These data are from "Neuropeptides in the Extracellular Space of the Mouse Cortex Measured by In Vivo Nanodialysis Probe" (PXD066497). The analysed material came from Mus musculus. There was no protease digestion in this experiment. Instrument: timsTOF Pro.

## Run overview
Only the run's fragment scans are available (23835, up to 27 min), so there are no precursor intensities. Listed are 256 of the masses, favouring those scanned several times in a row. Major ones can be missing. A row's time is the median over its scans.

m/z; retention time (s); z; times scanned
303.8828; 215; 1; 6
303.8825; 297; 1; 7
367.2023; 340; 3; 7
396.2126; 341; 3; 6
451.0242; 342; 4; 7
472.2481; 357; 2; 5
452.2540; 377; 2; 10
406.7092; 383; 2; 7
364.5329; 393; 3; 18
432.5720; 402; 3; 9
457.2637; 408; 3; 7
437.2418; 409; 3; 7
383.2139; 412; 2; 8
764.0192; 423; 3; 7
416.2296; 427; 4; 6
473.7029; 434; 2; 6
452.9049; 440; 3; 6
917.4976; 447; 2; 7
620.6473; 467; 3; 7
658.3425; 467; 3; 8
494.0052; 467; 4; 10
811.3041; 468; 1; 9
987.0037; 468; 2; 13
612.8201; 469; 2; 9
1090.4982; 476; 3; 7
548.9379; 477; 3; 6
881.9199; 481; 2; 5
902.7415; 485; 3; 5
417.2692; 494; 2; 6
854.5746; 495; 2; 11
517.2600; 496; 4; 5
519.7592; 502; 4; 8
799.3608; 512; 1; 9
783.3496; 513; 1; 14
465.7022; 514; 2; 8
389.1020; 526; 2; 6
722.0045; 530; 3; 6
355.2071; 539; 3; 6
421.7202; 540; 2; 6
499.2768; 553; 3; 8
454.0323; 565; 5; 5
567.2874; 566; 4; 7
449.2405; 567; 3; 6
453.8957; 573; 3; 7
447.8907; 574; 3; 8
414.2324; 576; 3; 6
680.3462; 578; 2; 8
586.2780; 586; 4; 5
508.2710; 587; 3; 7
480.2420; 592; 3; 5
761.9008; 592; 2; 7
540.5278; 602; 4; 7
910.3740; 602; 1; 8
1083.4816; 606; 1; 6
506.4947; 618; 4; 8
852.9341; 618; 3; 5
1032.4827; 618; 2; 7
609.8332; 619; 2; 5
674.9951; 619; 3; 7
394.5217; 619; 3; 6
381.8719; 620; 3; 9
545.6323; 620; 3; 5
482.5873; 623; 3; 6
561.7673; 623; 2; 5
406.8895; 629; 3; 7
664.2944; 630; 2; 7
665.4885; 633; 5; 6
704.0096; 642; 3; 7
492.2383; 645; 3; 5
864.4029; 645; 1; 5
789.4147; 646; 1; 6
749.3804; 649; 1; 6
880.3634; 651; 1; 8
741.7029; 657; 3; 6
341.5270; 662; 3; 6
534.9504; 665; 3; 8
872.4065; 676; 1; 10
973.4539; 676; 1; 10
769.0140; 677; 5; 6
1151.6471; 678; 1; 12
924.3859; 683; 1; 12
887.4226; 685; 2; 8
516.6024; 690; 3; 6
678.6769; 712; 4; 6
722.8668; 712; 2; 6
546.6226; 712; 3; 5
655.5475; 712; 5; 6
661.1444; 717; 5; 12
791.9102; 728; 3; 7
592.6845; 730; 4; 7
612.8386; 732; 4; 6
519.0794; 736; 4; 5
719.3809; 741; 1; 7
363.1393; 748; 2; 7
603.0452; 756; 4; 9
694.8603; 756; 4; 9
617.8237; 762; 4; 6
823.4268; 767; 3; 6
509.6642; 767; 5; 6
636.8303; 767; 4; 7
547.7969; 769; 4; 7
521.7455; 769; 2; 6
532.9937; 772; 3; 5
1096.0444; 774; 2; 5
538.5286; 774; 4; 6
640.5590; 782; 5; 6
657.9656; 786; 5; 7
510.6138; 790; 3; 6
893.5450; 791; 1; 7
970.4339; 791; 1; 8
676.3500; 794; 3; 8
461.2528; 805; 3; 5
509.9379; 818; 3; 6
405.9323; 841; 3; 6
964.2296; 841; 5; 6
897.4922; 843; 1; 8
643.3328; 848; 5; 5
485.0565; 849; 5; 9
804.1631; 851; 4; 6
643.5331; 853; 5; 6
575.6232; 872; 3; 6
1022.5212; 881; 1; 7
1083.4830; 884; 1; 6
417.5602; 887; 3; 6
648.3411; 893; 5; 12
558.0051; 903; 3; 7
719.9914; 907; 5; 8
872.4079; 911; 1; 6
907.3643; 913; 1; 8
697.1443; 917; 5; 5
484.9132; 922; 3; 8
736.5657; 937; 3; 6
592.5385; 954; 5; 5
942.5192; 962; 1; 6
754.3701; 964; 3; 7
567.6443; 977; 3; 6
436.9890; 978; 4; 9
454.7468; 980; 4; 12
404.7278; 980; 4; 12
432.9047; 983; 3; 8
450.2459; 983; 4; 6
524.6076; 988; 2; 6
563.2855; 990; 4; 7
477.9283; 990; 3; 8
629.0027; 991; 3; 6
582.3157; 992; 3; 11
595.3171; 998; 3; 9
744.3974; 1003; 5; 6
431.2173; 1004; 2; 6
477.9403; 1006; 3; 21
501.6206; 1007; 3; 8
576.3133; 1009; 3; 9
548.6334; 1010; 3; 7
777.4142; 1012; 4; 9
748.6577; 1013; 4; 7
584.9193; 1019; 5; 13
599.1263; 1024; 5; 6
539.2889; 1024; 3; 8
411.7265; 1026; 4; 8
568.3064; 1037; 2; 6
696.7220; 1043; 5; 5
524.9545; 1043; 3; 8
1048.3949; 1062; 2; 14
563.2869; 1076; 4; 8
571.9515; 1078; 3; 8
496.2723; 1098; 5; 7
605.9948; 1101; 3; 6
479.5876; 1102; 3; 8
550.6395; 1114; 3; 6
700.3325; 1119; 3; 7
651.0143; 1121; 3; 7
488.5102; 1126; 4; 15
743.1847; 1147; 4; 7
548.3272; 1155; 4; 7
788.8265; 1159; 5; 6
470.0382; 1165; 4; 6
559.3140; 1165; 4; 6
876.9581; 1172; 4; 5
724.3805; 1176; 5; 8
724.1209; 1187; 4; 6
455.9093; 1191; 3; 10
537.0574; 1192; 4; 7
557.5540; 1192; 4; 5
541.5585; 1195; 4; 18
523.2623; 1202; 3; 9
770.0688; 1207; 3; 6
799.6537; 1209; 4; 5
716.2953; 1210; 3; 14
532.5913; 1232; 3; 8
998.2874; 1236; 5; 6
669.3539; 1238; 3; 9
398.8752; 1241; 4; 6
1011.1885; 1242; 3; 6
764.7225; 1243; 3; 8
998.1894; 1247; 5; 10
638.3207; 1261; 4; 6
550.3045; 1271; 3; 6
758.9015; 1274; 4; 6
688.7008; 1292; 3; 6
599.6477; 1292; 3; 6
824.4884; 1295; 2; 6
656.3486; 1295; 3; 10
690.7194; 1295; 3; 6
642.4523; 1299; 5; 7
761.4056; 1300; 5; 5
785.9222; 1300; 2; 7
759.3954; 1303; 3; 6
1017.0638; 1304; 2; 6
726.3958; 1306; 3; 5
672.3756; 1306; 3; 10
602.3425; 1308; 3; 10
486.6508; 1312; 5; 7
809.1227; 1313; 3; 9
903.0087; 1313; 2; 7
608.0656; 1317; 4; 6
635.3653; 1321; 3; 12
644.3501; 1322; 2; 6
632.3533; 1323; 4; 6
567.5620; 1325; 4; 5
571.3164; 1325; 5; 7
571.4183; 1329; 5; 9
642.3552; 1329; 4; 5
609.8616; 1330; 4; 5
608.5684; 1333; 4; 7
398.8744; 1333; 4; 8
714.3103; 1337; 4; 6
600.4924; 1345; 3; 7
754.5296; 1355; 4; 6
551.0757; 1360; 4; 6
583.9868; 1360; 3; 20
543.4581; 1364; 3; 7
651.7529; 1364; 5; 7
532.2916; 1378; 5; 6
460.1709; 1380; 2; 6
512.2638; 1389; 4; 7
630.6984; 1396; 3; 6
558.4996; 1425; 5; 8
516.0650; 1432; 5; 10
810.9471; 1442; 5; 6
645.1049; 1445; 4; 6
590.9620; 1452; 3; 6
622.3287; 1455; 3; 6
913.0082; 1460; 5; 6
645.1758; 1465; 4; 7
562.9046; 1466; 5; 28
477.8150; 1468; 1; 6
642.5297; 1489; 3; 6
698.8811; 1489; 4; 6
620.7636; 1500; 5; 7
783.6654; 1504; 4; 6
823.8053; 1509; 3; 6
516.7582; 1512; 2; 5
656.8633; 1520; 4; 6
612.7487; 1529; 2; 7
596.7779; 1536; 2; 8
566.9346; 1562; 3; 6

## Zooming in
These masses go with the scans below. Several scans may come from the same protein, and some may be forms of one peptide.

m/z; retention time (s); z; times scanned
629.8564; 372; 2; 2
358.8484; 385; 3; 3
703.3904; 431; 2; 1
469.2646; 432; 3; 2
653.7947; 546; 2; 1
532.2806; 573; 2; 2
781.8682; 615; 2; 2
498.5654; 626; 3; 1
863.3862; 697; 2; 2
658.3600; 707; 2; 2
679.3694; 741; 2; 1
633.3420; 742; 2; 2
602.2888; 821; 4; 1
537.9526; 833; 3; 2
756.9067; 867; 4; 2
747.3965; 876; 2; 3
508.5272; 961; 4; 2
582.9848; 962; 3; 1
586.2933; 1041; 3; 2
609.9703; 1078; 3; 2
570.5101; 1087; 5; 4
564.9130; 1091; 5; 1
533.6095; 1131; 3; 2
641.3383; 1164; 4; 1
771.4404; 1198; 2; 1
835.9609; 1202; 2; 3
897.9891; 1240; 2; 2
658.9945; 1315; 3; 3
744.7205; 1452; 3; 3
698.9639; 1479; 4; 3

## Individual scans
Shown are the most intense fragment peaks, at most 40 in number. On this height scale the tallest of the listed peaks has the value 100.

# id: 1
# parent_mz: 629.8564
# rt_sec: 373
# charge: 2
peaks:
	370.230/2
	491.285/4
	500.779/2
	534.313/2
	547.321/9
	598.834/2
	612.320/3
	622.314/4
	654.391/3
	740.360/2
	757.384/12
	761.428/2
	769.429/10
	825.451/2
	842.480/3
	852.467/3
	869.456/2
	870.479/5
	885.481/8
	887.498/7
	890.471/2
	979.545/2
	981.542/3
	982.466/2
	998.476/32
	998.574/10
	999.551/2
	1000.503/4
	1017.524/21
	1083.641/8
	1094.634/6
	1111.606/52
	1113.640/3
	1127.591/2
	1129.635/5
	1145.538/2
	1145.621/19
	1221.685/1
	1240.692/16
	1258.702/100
Peptide call: IKQQRDTKLE
Reliability: very strong
Marked peaks:
491.285 → b8-NH3++
547.321 → b9-H2O++
769.429 → b6
842.480 → a7
852.467 → b7-H2O
870.479 → b7
981.542 → b8-NH3
998.574 → b8
1000.503 → y8-NH3
1017.524 → y8
1094.634 → b9-NH3
1145.621 → y9
1258.702 → p

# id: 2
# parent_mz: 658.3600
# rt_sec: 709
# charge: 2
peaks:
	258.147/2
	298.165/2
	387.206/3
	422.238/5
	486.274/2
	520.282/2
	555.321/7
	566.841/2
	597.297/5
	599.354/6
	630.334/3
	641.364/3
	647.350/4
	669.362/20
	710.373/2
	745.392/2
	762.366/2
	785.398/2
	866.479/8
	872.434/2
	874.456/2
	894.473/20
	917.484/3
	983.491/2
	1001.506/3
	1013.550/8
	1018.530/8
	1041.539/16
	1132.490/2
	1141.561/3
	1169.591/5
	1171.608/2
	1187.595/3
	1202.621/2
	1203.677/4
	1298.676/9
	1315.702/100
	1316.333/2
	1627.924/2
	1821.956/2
Peptide call: [Acetyl]-AALTRNPQFQK
Reliability: very strong
Marked peaks:
258.147 → y2-NH3
422.238 → y3
555.321 → b5
630.334 → y5-NH3
641.364 → a6
647.350 → y5
669.362 → b6
866.479 → a8
894.473 → b8
917.484 → y7
1001.506 → y8-NH3
1013.550 → a9
1018.530 → y8
1041.539 → b9
1169.591 → b10
1315.702 → p

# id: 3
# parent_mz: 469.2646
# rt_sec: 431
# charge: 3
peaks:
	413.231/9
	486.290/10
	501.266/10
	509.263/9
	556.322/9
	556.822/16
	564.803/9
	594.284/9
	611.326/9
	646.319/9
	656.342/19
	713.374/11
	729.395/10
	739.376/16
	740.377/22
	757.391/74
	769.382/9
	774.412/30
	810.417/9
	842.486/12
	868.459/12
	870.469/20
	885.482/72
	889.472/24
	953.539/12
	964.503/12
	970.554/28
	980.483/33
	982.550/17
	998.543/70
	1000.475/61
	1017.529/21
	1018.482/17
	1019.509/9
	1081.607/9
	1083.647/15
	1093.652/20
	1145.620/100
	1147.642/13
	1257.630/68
Peptide call: FIKQQRDTKLE
Reliability: strong
Marked peaks:
509.263 → y8++
564.803 → b9-NH3++
889.472 → y7
1017.529 → b8
1145.620 → b9

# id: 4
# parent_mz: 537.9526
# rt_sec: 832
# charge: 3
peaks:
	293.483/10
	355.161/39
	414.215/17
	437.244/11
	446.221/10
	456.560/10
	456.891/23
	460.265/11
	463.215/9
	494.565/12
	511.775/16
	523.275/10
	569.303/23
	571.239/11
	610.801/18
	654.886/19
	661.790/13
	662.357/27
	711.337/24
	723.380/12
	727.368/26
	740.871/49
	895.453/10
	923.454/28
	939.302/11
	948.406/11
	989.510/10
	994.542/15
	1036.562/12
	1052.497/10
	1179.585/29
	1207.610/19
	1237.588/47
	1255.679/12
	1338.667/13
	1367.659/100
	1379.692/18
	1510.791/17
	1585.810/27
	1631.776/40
Peptide call: TSKEPVSRHLCELL
Reliability: strong
Marked peaks:
446.221 → b4
511.775 → b9++
610.801 → b11-H2O++
727.368 → y6
740.871 → b13++
1367.659 → b12
1510.791 → y13

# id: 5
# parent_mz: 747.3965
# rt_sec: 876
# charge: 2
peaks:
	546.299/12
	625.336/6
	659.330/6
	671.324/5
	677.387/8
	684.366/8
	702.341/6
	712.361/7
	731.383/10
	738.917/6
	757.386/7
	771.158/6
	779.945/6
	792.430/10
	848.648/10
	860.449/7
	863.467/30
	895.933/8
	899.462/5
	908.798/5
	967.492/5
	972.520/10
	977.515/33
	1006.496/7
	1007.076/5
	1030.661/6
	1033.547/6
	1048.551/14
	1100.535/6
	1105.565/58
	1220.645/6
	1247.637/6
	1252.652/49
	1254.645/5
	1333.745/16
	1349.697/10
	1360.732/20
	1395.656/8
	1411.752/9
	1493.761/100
Peptide call: GALFGANANRKFLD
Reliability: very strong
Marked peaks:
792.430 → y6
863.467 → y7
972.520 → b10
977.515 → y8
1048.551 → y9
1105.565 → y10
1252.652 → y11
1360.732 → b13

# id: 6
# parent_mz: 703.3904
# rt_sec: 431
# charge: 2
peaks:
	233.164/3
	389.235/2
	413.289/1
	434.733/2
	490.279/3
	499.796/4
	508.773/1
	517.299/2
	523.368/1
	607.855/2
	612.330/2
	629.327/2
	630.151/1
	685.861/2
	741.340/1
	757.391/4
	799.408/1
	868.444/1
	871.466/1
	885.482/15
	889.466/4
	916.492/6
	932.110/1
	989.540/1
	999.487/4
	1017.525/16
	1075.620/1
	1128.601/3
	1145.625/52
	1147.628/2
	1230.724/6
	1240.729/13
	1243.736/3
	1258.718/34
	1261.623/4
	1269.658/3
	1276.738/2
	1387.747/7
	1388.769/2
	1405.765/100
Relative to scan 1, this peptide measures about 147.07 Da heavier. The peaks in common include that scan's y8. Moved by the same mass: that scan's b6 to 916.492 (b7 here), b8 to 1145.625 (b9 here).
Peptide call: FIKQQRDTKLE
Reliability: very strong
Marked peaks:
233.164 → a2
389.235 → y3
490.279 → y4
871.466 → y7-H2O
889.466 → y7
916.492 → b7
1017.525 → y8
1128.601 → b9-NH3
1145.625 → b9
1230.724 → a10
1258.718 → b10
1405.765 → p

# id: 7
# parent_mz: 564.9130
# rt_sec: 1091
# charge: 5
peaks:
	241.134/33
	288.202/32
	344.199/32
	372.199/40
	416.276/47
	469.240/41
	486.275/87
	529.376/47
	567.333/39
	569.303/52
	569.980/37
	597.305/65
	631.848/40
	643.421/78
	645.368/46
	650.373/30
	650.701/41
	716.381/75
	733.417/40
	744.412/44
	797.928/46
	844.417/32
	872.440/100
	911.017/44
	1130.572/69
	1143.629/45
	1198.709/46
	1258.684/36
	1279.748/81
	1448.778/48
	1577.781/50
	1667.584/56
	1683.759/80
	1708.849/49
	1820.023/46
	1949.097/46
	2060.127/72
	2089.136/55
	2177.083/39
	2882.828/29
Peptide call: TRNPQFQKLLEWHRANSANLKLR
Reliability: very strong
Marked peaks:
241.134 → b2-NH3
288.202 → y2
344.199 → a3
372.199 → b3
529.376 → y4
569.980 → y14+++
597.305 → b5
631.848 → y11-NH3++
643.421 → y5
650.373 → y16+++
733.417 → y12++
797.928 → y13++
872.440 → b7
911.017 → y15++
1258.684 → b21-NH3++
1279.748 → y11
1448.778 → y12-NH3
1949.097 → y16
2060.127 → y17-NH3

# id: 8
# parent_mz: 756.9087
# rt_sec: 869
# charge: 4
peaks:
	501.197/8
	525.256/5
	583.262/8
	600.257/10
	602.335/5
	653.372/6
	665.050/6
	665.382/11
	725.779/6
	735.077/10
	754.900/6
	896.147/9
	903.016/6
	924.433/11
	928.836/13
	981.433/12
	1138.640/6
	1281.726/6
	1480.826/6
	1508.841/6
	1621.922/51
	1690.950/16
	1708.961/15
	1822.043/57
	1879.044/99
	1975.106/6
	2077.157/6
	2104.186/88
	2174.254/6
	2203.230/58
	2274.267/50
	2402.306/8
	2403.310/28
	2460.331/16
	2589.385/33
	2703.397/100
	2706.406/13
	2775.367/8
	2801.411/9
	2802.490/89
Peptide call: LHKRKQSVEERARQRLRSSMEESAI
Reliability: very weak
Marked peaks:
2460.331 → b20-NH3
2589.385 → b21-NH3

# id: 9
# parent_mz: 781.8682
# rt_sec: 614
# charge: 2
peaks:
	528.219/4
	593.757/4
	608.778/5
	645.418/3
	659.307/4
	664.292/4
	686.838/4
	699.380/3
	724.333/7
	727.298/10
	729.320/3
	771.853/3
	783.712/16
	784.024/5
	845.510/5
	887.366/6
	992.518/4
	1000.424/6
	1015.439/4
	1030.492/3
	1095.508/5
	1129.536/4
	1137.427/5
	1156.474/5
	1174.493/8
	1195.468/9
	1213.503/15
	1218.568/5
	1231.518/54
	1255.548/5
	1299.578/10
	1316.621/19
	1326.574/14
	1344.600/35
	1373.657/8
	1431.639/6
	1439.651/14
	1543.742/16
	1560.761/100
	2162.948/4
Peptide call: SSAVTSHDSSTNGLIS
Reliability: strong
Marked peaks:
659.307 → y13++
664.292 → b14-NH3++
1030.492 → y10
1156.474 → b12-H2O
1174.493 → b12
1213.503 → b13-H2O
1218.568 → y12
1231.518 → b13
1326.574 → b14-H2O
1344.600 → b14
1439.651 → b15-H2O

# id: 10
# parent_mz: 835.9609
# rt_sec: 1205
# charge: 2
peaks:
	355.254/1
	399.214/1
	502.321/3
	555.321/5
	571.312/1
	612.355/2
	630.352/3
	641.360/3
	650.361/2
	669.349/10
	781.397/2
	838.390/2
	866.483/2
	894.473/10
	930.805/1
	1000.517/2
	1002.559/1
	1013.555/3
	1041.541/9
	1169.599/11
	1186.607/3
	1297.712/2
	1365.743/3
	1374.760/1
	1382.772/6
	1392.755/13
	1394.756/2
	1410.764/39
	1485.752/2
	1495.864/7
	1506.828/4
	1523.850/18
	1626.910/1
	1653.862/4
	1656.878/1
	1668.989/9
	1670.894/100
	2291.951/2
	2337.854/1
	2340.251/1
Against scan 2, the neutral mass is about 355.20 Da heavier. Shared peaks include scan 2's b5, b8, b9 and b10. Shifted by that mass: scan 2's y5 to 1002.559 (y8 here).
Peptide call: [Acetyl]-AALTRNPQFQKLLE
Reliability: very strong
Marked peaks:
502.321 → y4
555.321 → b5
866.483 → a8
894.473 → b8
1002.559 → y8
1041.541 → b9
1169.599 → b10
1392.755 → b12-H2O
1410.764 → b12
1495.864 → a13
1506.828 → b13-NH3
1523.850 → b13

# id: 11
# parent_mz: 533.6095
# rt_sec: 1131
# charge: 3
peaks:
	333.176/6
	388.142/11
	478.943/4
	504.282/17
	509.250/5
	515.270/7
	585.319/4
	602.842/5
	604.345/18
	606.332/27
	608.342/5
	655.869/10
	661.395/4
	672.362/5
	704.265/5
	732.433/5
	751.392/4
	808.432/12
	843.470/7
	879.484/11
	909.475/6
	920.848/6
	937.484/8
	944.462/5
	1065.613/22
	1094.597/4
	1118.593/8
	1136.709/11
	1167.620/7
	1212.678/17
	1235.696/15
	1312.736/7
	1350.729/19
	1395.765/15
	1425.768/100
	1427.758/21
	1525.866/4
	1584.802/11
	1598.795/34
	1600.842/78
Peptide call: [Acetyl]-MDVFKKGFSIAKEG
Reliability: strong
Marked peaks:
333.176 → y3
606.332 → y11++
655.869 → y12++
751.392 → y7
808.432 → y8
1425.768 → y13

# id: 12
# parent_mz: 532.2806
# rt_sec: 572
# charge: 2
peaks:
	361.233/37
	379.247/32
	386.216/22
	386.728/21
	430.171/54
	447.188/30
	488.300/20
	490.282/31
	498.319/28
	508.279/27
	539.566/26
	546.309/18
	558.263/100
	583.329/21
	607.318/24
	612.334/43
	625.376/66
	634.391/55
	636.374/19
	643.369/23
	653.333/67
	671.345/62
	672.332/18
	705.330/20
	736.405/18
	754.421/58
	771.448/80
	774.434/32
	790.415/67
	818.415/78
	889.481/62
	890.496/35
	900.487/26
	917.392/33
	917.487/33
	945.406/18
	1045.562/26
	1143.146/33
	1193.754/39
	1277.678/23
Peptide call: YEHKIFVQ
Reliability: very strong
Marked peaks:
430.171 → b3
558.263 → b4
634.391 → y5
653.333 → b5-H2O
671.345 → b5
754.421 → y6-NH3
771.448 → y6
818.415 → b6
900.487 → y7
917.487 → b7

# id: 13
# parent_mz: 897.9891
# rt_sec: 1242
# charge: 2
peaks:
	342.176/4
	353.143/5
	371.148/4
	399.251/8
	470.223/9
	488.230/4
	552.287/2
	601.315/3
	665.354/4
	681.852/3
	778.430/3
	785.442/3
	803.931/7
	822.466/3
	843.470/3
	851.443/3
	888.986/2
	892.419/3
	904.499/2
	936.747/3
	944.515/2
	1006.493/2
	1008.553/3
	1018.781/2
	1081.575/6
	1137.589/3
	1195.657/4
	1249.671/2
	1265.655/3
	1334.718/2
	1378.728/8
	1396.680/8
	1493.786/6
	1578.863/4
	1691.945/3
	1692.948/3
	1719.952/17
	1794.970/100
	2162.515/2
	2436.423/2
Peptide call: [Acetyl]-TASSVLLHTGQKMPLIG
Reliability: very strong
Marked peaks:
371.148 → b4-H2O
399.251 → y4
470.223 → b5-H2O
488.230 → b5
601.315 → b6
803.931 → b15++
843.470 → y8
888.986 → p-H2O++
944.515 → y9
1081.575 → y10
1137.589 → b11
1493.786 → b14
1691.945 → a16
1692.948 → a16 isotope
1719.952 → b16
1794.970 → p

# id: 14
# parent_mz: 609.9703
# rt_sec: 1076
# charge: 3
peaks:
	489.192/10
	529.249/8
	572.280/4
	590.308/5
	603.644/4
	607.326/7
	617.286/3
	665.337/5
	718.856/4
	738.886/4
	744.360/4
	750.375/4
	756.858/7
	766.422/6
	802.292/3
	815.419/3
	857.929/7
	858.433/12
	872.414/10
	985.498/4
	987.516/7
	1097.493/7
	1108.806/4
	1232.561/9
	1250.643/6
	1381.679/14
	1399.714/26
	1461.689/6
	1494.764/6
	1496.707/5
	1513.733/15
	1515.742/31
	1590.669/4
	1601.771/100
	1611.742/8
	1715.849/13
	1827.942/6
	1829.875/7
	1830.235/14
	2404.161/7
Peptide call: [Acetyl]-ALSDADVQKQIKHMMA
Reliability: very strong
Marked peaks:
489.192 → y4
607.326 → y10++
617.286 → y5
738.886 → b13++
857.929 → y15++
858.433 → y7
1399.714 → y12
1496.707 → y13-H2O
1601.771 → y14

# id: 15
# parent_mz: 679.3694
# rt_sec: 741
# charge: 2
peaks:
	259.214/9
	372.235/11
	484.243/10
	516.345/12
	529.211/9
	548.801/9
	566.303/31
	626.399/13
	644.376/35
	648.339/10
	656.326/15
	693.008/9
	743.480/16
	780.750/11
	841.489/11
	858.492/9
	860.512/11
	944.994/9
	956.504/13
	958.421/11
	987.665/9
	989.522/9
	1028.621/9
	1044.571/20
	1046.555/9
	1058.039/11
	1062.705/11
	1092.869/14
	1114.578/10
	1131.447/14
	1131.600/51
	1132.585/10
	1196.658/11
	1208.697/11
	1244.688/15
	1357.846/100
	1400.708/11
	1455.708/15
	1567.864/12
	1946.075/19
Peptide call: [Acetyl]-ALSDADVQKQIK
Reliability: very strong
Marked peaks:
372.235 → y6++
516.345 → y4
566.303 → y10++
743.480 → y6
841.489 → y7-NH3
858.492 → y7
1044.571 → y9
1114.578 → y10-NH3
1131.600 → y10
1244.688 → y11

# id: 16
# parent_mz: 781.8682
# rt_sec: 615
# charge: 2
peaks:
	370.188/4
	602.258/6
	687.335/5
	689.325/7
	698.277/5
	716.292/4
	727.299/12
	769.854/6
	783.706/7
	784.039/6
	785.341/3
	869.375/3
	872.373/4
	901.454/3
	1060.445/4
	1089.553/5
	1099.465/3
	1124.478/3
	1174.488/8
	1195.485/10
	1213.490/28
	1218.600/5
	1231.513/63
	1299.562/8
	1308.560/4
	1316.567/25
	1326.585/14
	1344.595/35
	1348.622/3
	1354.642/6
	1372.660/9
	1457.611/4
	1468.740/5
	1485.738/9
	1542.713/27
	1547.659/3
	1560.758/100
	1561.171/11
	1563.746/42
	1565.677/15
Same precursor as scan 9 and at about the same time. Recurring here: that scan's b12, b13 and b14.
Peptide call: SSAVTSHDSSTNGLIS
Reliability: strong
Marked peaks:
785.341 → b8
872.373 → b9
1060.445 → b11
1174.488 → b12
1213.490 → b13-H2O
1231.513 → b13
1326.585 → b14-H2O
1344.595 → b14

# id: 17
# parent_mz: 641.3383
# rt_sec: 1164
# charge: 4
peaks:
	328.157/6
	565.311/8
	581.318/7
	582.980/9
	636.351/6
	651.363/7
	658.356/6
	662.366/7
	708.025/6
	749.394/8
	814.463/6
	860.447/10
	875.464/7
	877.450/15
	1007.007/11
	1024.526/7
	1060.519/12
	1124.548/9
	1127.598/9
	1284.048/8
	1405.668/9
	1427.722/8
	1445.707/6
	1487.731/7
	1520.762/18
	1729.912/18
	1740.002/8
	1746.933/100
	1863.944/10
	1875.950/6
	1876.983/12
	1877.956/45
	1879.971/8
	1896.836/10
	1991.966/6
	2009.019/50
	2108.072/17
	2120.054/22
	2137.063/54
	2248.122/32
Peptide call: LIAQQMMPEVRGALFGANANRKF
Reliability: strong
Marked peaks:
328.157 → AQQ internal
582.980 → y16+++
749.394 → y6
860.447 → y8-NH3
877.450 → y8
1024.526 → y9
1060.519 → y19-NH3++
1124.548 → b10-NH3
1729.912 → y16-NH3
1746.933 → y16
1877.956 → y17
1991.966 → y18-NH3
2009.019 → y18
2120.054 → y19-NH3
2137.063 → y19
2248.122 → y20-NH3

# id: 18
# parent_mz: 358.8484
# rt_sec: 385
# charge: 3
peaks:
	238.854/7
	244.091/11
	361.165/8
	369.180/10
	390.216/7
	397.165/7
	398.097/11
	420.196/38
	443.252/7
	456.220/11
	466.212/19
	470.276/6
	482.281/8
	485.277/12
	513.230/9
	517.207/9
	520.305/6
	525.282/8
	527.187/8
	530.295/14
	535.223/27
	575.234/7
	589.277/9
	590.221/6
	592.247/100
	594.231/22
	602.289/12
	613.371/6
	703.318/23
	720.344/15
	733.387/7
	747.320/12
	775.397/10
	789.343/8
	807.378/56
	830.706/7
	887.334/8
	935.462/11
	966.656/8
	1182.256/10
Peptide call: PAVSKGDGMRG
Reliability: very strong
Marked peaks:
420.196 → y4
517.207 → y5-H2O
535.223 → y5
575.234 → y6-NH3
592.247 → y6
703.318 → y7-NH3
720.344 → y7
807.378 → y8

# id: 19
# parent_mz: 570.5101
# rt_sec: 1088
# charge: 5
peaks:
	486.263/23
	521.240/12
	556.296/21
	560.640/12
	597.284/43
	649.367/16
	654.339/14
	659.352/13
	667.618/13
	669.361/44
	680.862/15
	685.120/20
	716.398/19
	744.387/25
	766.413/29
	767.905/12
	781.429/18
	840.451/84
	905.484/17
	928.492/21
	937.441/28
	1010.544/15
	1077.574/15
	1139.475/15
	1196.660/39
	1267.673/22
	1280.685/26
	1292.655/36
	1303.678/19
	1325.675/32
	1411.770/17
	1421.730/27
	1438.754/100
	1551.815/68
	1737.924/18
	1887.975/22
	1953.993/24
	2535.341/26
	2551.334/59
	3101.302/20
Peptide call: [Acetyl]-AALTRNPQFQKLLEWHRANSANLK
Reliability: strong
Marked peaks:
560.640 → y14+++
649.367 → b11++
654.339 → y11-H2O++
659.352 → b16+++
669.361 → b6
766.413 → b7
767.905 → y13-NH3++
840.451 → y14++
1010.544 → y9
1267.673 → y21-NH3++
1280.685 → b11-NH3
1325.675 → y11
1421.730 → y12-NH3
1438.754 → y12
1551.815 → y13
2551.334 → y21

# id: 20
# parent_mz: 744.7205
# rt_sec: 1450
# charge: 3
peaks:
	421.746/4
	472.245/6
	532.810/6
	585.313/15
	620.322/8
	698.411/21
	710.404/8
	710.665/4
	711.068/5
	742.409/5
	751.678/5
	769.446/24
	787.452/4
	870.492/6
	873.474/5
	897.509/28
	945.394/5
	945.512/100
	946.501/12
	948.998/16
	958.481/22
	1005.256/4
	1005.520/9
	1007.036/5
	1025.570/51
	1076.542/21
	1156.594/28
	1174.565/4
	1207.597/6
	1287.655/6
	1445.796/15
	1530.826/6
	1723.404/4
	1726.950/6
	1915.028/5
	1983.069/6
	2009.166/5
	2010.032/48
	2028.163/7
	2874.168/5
Peptide call: SRLDLIAQQMMPEVRGALFG
Reliability: strong
Marked peaks:
472.245 → b4
698.411 → b6
769.446 → b7
897.509 → b8
945.512 → y9
948.998 → b17++
1005.520 → b18++
1025.570 → b9
1076.542 → y10
1156.594 → b10
1207.597 → y11
1287.655 → b11
2010.032 → b18

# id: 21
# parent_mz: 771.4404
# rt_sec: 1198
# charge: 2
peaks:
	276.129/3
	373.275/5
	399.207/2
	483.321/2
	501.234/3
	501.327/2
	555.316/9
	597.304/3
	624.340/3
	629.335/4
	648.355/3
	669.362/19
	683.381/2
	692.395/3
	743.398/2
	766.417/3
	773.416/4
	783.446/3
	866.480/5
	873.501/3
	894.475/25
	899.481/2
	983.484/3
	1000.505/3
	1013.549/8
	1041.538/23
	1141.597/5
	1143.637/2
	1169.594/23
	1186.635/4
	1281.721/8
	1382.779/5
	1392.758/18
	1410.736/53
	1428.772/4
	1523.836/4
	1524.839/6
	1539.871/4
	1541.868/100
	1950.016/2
Relative to scan 10, the neutral mass is about 129.04 Da lighter. Recurring here: that scan's b5, b8, b9 and b10. Moved by the same mass: scan 10's y4 to 373.275 (y3 here), y8 to 873.501 (y7 here).
Peptide call: [Acetyl]-AALTRNPQFQKLL
Reliability: very strong
Marked peaks:
373.275 → y3
483.321 → y4-H2O
501.327 → y4
555.316 → b5
629.335 → PQFQK internal
669.362 → b6
766.417 → b7
866.480 → a8
873.501 → y7
894.475 → b8
1013.549 → a9
1041.538 → b9
1141.597 → a10
1143.637 → y9
1169.594 → b10
1392.758 → b12-H2O
1541.868 → p

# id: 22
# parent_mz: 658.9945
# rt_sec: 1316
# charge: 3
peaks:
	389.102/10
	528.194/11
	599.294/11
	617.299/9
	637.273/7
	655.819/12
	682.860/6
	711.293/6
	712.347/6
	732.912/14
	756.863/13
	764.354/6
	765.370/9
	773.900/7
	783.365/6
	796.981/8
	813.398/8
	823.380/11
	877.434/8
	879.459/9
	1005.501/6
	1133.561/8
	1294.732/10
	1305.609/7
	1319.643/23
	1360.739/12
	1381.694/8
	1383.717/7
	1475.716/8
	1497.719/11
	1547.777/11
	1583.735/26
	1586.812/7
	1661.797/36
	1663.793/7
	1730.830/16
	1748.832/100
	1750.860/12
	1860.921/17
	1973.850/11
Compared with scan 14, this peptide measures about 147.07 Da heavier. Moved by the same mass: that scan's y5 to 764.354 (y6 here), y7 to 1005.501 (y8 here), y14 to 1748.832 (y15 here).
Peptide call: [Acetyl]-ALSDADVQKQIKHMMAF
Reliability: strong
Marked peaks:
764.354 → y6
765.370 → y13-NH3++
773.900 → y13++
877.434 → y7
1005.501 → y8
1360.739 → y11
1475.716 → y12
1661.797 → y14
1730.830 → y15-H2O
1748.832 → y15

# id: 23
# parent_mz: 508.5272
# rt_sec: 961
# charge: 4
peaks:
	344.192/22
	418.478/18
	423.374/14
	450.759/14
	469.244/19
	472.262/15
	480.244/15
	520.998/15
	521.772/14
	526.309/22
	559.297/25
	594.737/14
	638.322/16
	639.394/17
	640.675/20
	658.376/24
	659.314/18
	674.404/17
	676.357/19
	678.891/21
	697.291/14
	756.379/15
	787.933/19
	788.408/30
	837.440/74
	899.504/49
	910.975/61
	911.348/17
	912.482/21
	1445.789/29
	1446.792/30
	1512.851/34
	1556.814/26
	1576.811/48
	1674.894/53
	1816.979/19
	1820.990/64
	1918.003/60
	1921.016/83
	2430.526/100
Peptide call: IPFVEMKMRPYIHRLT
Reliability: very strong
Marked peaks:
480.244 → b8-NH3++
526.309 → y4
639.394 → y5
787.933 → y12++
837.440 → y13++
899.504 → y7
910.975 → y14++
1445.789 → y11
1446.792 → y11 isotope
1556.814 → y12-H2O
1820.990 → y14
1918.003 → y15

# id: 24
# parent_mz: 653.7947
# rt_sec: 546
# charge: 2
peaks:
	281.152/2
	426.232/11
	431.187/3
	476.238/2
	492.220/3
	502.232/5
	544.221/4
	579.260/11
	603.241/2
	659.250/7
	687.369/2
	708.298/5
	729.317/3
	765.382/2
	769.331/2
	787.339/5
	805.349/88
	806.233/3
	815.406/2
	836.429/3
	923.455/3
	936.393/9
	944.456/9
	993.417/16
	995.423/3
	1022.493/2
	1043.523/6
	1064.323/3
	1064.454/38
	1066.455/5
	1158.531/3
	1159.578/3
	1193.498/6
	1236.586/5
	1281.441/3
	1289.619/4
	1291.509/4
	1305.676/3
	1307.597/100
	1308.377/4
Peptide call: LEAGMPESTEDK
Reliability: very strong
Marked peaks:
502.232 → b5
544.221 → PESTE internal
579.260 → y5
659.250 → PESTED internal
708.298 → y6
787.339 → y7-H2O
805.349 → y7
936.393 → y8
993.417 → y9
1064.454 → y10
1193.498 → y11

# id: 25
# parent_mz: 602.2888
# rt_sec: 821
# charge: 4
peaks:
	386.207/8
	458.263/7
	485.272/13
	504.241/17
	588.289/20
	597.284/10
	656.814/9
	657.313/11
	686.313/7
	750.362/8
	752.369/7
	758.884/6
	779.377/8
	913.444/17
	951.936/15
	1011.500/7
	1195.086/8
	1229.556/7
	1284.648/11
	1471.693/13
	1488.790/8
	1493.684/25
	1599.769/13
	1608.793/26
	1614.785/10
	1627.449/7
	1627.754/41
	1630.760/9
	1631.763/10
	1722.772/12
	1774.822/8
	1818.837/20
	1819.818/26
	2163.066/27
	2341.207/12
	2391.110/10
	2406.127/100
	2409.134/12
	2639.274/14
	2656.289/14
Peptide call: TRQVCPLDNREWEFQKYGH
Reliability: strong
Marked peaks:
386.207 → b3
485.272 → b4
588.289 → b5
656.814 → b11++
657.313 → b11++ isotope
779.377 → y6
913.444 → b8
951.936 → b15++
1493.684 → y11
1627.754 → b13
1774.822 → b14
1818.837 → y14
2406.127 → p

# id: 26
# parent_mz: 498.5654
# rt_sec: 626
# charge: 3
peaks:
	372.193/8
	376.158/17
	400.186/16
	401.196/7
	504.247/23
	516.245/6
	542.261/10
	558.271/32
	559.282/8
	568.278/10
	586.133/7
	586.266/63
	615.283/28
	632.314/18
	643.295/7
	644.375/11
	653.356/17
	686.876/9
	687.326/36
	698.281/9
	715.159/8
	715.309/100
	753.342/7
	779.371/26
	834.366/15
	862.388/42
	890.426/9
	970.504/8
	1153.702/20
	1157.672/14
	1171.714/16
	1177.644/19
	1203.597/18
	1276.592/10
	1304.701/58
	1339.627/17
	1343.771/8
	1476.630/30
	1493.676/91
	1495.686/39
Compared with scan 25, the neutral mass is about 912.45 Da lighter. Shared peaks include that scan's y6. Moved by the same mass: scan 25's b13 to 715.309 (b5 here), b14 to 862.388 (b6 here).
Peptide call: NREWEFQKYGH
Reliability: very strong
Marked peaks:
372.193 → a3
376.158 → y3
400.186 → b3
504.247 → y4
558.271 → a4
586.266 → b4
615.283 → y5-NH3
632.314 → y5
698.281 → b5-NH3
715.309 → b5
779.371 → y6
862.388 → b6
890.426 → y7-H2O
1493.676 → p

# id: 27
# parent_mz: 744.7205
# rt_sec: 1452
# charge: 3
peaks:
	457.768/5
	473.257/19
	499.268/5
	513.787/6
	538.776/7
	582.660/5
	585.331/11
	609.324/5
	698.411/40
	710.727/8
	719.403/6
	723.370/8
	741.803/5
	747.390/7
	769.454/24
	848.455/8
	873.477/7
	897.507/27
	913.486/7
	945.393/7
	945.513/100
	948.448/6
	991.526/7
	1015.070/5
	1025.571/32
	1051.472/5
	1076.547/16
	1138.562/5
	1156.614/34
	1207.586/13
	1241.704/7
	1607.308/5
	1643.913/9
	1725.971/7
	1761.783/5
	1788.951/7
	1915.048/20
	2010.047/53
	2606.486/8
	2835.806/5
The same precursor as scan 20 and at about the same time. Recurring here: scan 20's b7, b8, b9, b10, b18, y9, y10 and y11.
Peptide call: SRLDLIAQQMMPEVRGALFG
Reliability: very strong
Marked peaks:
473.257 → y9++
538.776 → y10++
585.331 → b5
698.411 → b6
769.454 → b7
848.455 → y8
897.507 → b8
945.513 → y9
1025.571 → b9
1076.547 → y10
1156.614 → b10
1207.586 → y11
2010.047 → b18

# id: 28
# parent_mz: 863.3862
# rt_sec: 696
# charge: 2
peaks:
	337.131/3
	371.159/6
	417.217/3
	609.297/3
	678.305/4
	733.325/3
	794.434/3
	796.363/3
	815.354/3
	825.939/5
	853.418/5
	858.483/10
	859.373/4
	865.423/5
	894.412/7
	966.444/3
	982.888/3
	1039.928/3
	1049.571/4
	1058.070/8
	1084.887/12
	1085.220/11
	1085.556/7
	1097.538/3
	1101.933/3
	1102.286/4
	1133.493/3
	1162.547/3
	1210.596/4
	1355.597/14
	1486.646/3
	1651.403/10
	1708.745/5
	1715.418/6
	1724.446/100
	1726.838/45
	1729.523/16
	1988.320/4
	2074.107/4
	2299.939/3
Peptide call: NQQPSNYGPMKSGNFG
Reliability: weak
Marked peaks:
609.297 → y6
678.305 → y13++
733.325 → y14-H2O++
894.412 → y9
1355.597 → y13
1486.646 → b14-NH3

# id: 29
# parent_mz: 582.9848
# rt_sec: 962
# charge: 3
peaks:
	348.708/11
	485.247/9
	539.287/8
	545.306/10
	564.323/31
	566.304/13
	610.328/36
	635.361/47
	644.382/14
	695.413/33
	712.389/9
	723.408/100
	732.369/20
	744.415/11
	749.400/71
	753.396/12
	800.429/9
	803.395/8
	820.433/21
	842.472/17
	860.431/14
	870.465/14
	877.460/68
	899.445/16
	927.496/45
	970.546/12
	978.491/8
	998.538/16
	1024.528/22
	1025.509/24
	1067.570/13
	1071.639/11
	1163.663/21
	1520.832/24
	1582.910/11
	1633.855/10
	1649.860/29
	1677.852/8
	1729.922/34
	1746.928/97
Relative to scan 17, the neutral mass is about 815.39 Da lighter. Shared peaks include scan 17's y6, y8 and y9.
Peptide call: PEVRGALFGANANRKF
Reliability: very strong
Marked peaks:
539.287 → b5
564.323 → y4
610.328 → b6
635.361 → y5
695.413 → a7
723.408 → b7
732.369 → y6-NH3
749.400 → y6
820.433 → y7
860.431 → y8-NH3
870.465 → b8
877.460 → y8
927.496 → b9
970.546 → a10
998.538 → b10
1024.528 → y9
1520.832 → y14
1649.860 → y15
1746.928 → p

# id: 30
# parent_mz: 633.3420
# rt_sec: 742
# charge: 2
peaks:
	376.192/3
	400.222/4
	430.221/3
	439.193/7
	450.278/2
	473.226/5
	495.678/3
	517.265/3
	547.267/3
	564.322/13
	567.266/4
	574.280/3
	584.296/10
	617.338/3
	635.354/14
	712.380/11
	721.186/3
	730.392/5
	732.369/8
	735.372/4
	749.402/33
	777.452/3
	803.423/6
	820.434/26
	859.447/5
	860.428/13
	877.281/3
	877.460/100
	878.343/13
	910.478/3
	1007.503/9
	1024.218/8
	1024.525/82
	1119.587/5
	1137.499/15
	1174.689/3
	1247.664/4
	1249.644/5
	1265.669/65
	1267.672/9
Relative to scan 5, this peptide measures about 228.11 Da lighter. Moved by the same mass: scan 5's y6 to 564.322 (y4 here), y7 to 635.354 (y5 here), y8 to 749.402 (y6 here), y9 to 820.434 (y7 here), y10 to 877.460 (y8 here).
Peptide call: GALFGANANRKF
Reliability: very strong
Marked peaks:
450.278 → y3
517.265 → b6
564.322 → y4
635.354 → y5
732.369 → y6-NH3
749.402 → y6
803.423 → y7-NH3
820.434 → y7
860.428 → y8-NH3
877.460 → y8
1007.503 → y9-NH3
1024.525 → y9
1265.669 → p

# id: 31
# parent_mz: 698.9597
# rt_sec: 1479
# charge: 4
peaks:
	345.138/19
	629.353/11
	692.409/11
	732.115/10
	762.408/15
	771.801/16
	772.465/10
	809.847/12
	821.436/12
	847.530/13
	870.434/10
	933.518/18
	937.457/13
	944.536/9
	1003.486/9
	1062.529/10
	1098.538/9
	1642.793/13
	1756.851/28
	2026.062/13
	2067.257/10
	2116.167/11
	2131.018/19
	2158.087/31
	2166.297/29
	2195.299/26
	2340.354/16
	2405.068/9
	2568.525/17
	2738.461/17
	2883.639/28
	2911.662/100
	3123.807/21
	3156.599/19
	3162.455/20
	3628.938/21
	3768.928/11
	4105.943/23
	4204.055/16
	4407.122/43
Peptide call: no confident match

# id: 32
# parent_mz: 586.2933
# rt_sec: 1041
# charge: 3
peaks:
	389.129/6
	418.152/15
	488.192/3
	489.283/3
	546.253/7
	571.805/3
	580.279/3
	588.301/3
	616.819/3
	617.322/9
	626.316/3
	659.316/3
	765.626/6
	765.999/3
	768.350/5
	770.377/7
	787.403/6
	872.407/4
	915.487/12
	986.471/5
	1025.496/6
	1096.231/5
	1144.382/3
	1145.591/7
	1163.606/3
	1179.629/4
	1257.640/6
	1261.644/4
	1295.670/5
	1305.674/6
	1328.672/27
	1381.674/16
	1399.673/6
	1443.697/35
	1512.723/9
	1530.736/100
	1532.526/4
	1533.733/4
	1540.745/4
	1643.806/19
Relative to scan 14, this peptide measures about 71.03 Da lighter. Shifted by that mass, divided by the ion's charge: that scan's y4 to 418.152 (y3 here), y5 to 546.253 (y4 here), y7 to 787.403 (y6 here), y10++ to 571.805 (y9++ here), y12 to 1328.672 (y11 here).
Peptide call: [Acetyl]-ALSDADVQKQIKHMM
Reliability: very strong
Marked peaks:
389.129 → SDAD internal
418.152 → y3
546.253 → y4
571.805 → y9++
580.279 → p-H2O+++
770.377 → y6-NH3
787.403 → y6
915.487 → y7
1257.640 → y10
1328.672 → y11
1443.697 → y12
1512.723 → y13-H2O
1530.736 → y13
1643.806 → y14

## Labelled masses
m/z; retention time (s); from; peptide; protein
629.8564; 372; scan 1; IKQQRDTKLE; Gpi
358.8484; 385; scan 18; PAVSKGDGMRG; Ap2a1 (or a close relative)
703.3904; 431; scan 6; FIKQQRDTKLE; Gpi
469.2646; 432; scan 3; FIKQQRDTKLE; Gpi
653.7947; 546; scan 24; LEAGMPESTEDK; Ube2o
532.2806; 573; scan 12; YEHKIFVQ; Gpi
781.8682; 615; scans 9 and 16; SSAVTSHDSSTNGLIS; Gpi
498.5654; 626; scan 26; NREWEFQKYGH; Rbx1
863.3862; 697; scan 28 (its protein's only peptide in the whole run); NQQPSNYGPMKSGNFG (uncertain); Hnrnpa2b1, if the peptide is right (rests on one peptide)
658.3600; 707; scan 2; [Acetyl]-AALTRNPQFQK; Gpi
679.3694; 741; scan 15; [Acetyl]-ALSDADVQKQIK; Atp6v1e1
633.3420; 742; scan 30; GALFGANANRKF; Atp6v1e1
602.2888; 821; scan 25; TRQVCPLDNREWEFQKYGH; Rbx1
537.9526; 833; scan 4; TSKEPVSRHLCELL; Ap2a1
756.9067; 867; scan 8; LHKRKQSVEERARQRLRSSMEESAI (only a guess); -
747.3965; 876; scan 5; GALFGANANRKFLD; Atp6v1e1
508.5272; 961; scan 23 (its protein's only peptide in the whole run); IPFVEMKMRPYIHRLT; Tnr (rests on one peptide)
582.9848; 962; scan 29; PEVRGALFGANANRKF; Atp6v1e1
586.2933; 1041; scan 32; [Acetyl]-ALSDADVQKQIKHMM; Atp6v1e1
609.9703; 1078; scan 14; [Acetyl]-ALSDADVQKQIKHMMA; Atp6v1e1
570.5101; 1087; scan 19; [Acetyl]-AALTRNPQFQKLLEWHRANSANLK; Gpi
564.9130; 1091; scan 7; TRNPQFQKLLEWHRANSANLKLR; Gpi
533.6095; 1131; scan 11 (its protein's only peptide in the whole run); [Acetyl]-MDVFKKGFSIAKEG; Sncg (rests on one peptide)
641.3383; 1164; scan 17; LIAQQMMPEVRGALFGANANRKF; Atp6v1e1
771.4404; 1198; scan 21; [Acetyl]-AALTRNPQFQKLL; Gpi
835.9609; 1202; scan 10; [Acetyl]-AALTRNPQFQKLLE; Gpi
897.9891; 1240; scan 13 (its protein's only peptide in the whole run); [Acetyl]-TASSVLLHTGQKMPLIG; Akr1a1 (rests on one peptide)
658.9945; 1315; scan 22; [Acetyl]-ALSDADVQKQIKHMMAF; Atp6v1e1
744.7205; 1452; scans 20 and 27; SRLDLIAQQMMPEVRGALFG; Atp6v1e1
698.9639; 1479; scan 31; unknown; -

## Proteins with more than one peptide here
- Scans 1, 2, 3, 6, 7, 9, 10, 12, 16, 19 and 21: 9 peptides of Glucose-6-phosphate isomerase (Gpi, P06745). These scans cover residues 2-27, 494-501 and 532-558 of its 558 residues.
- Scans 4 and 18: 2 peptides of AP-2 complex subunit alpha-1 (Ap2a1, P17426). These scans cover residues 2-12 and 960-973 of its 977 residues. 1 of the peptides could also come from a close relative.
- Scans 5, 14, 15, 17, 20, 22, 27, 29, 30 and 32: 9 peptides of V-type proton ATPase subunit E 1 (Atp6v1e1, P50518). These scans cover residues 2-18 and 198-226 of its 226 residues.
- Scans 25 and 26: 2 peptides of E3 ubiquitin-protein ligase RBX1 (Rbx1, P62878). These scans cover residues 90-108 of its 108 residues.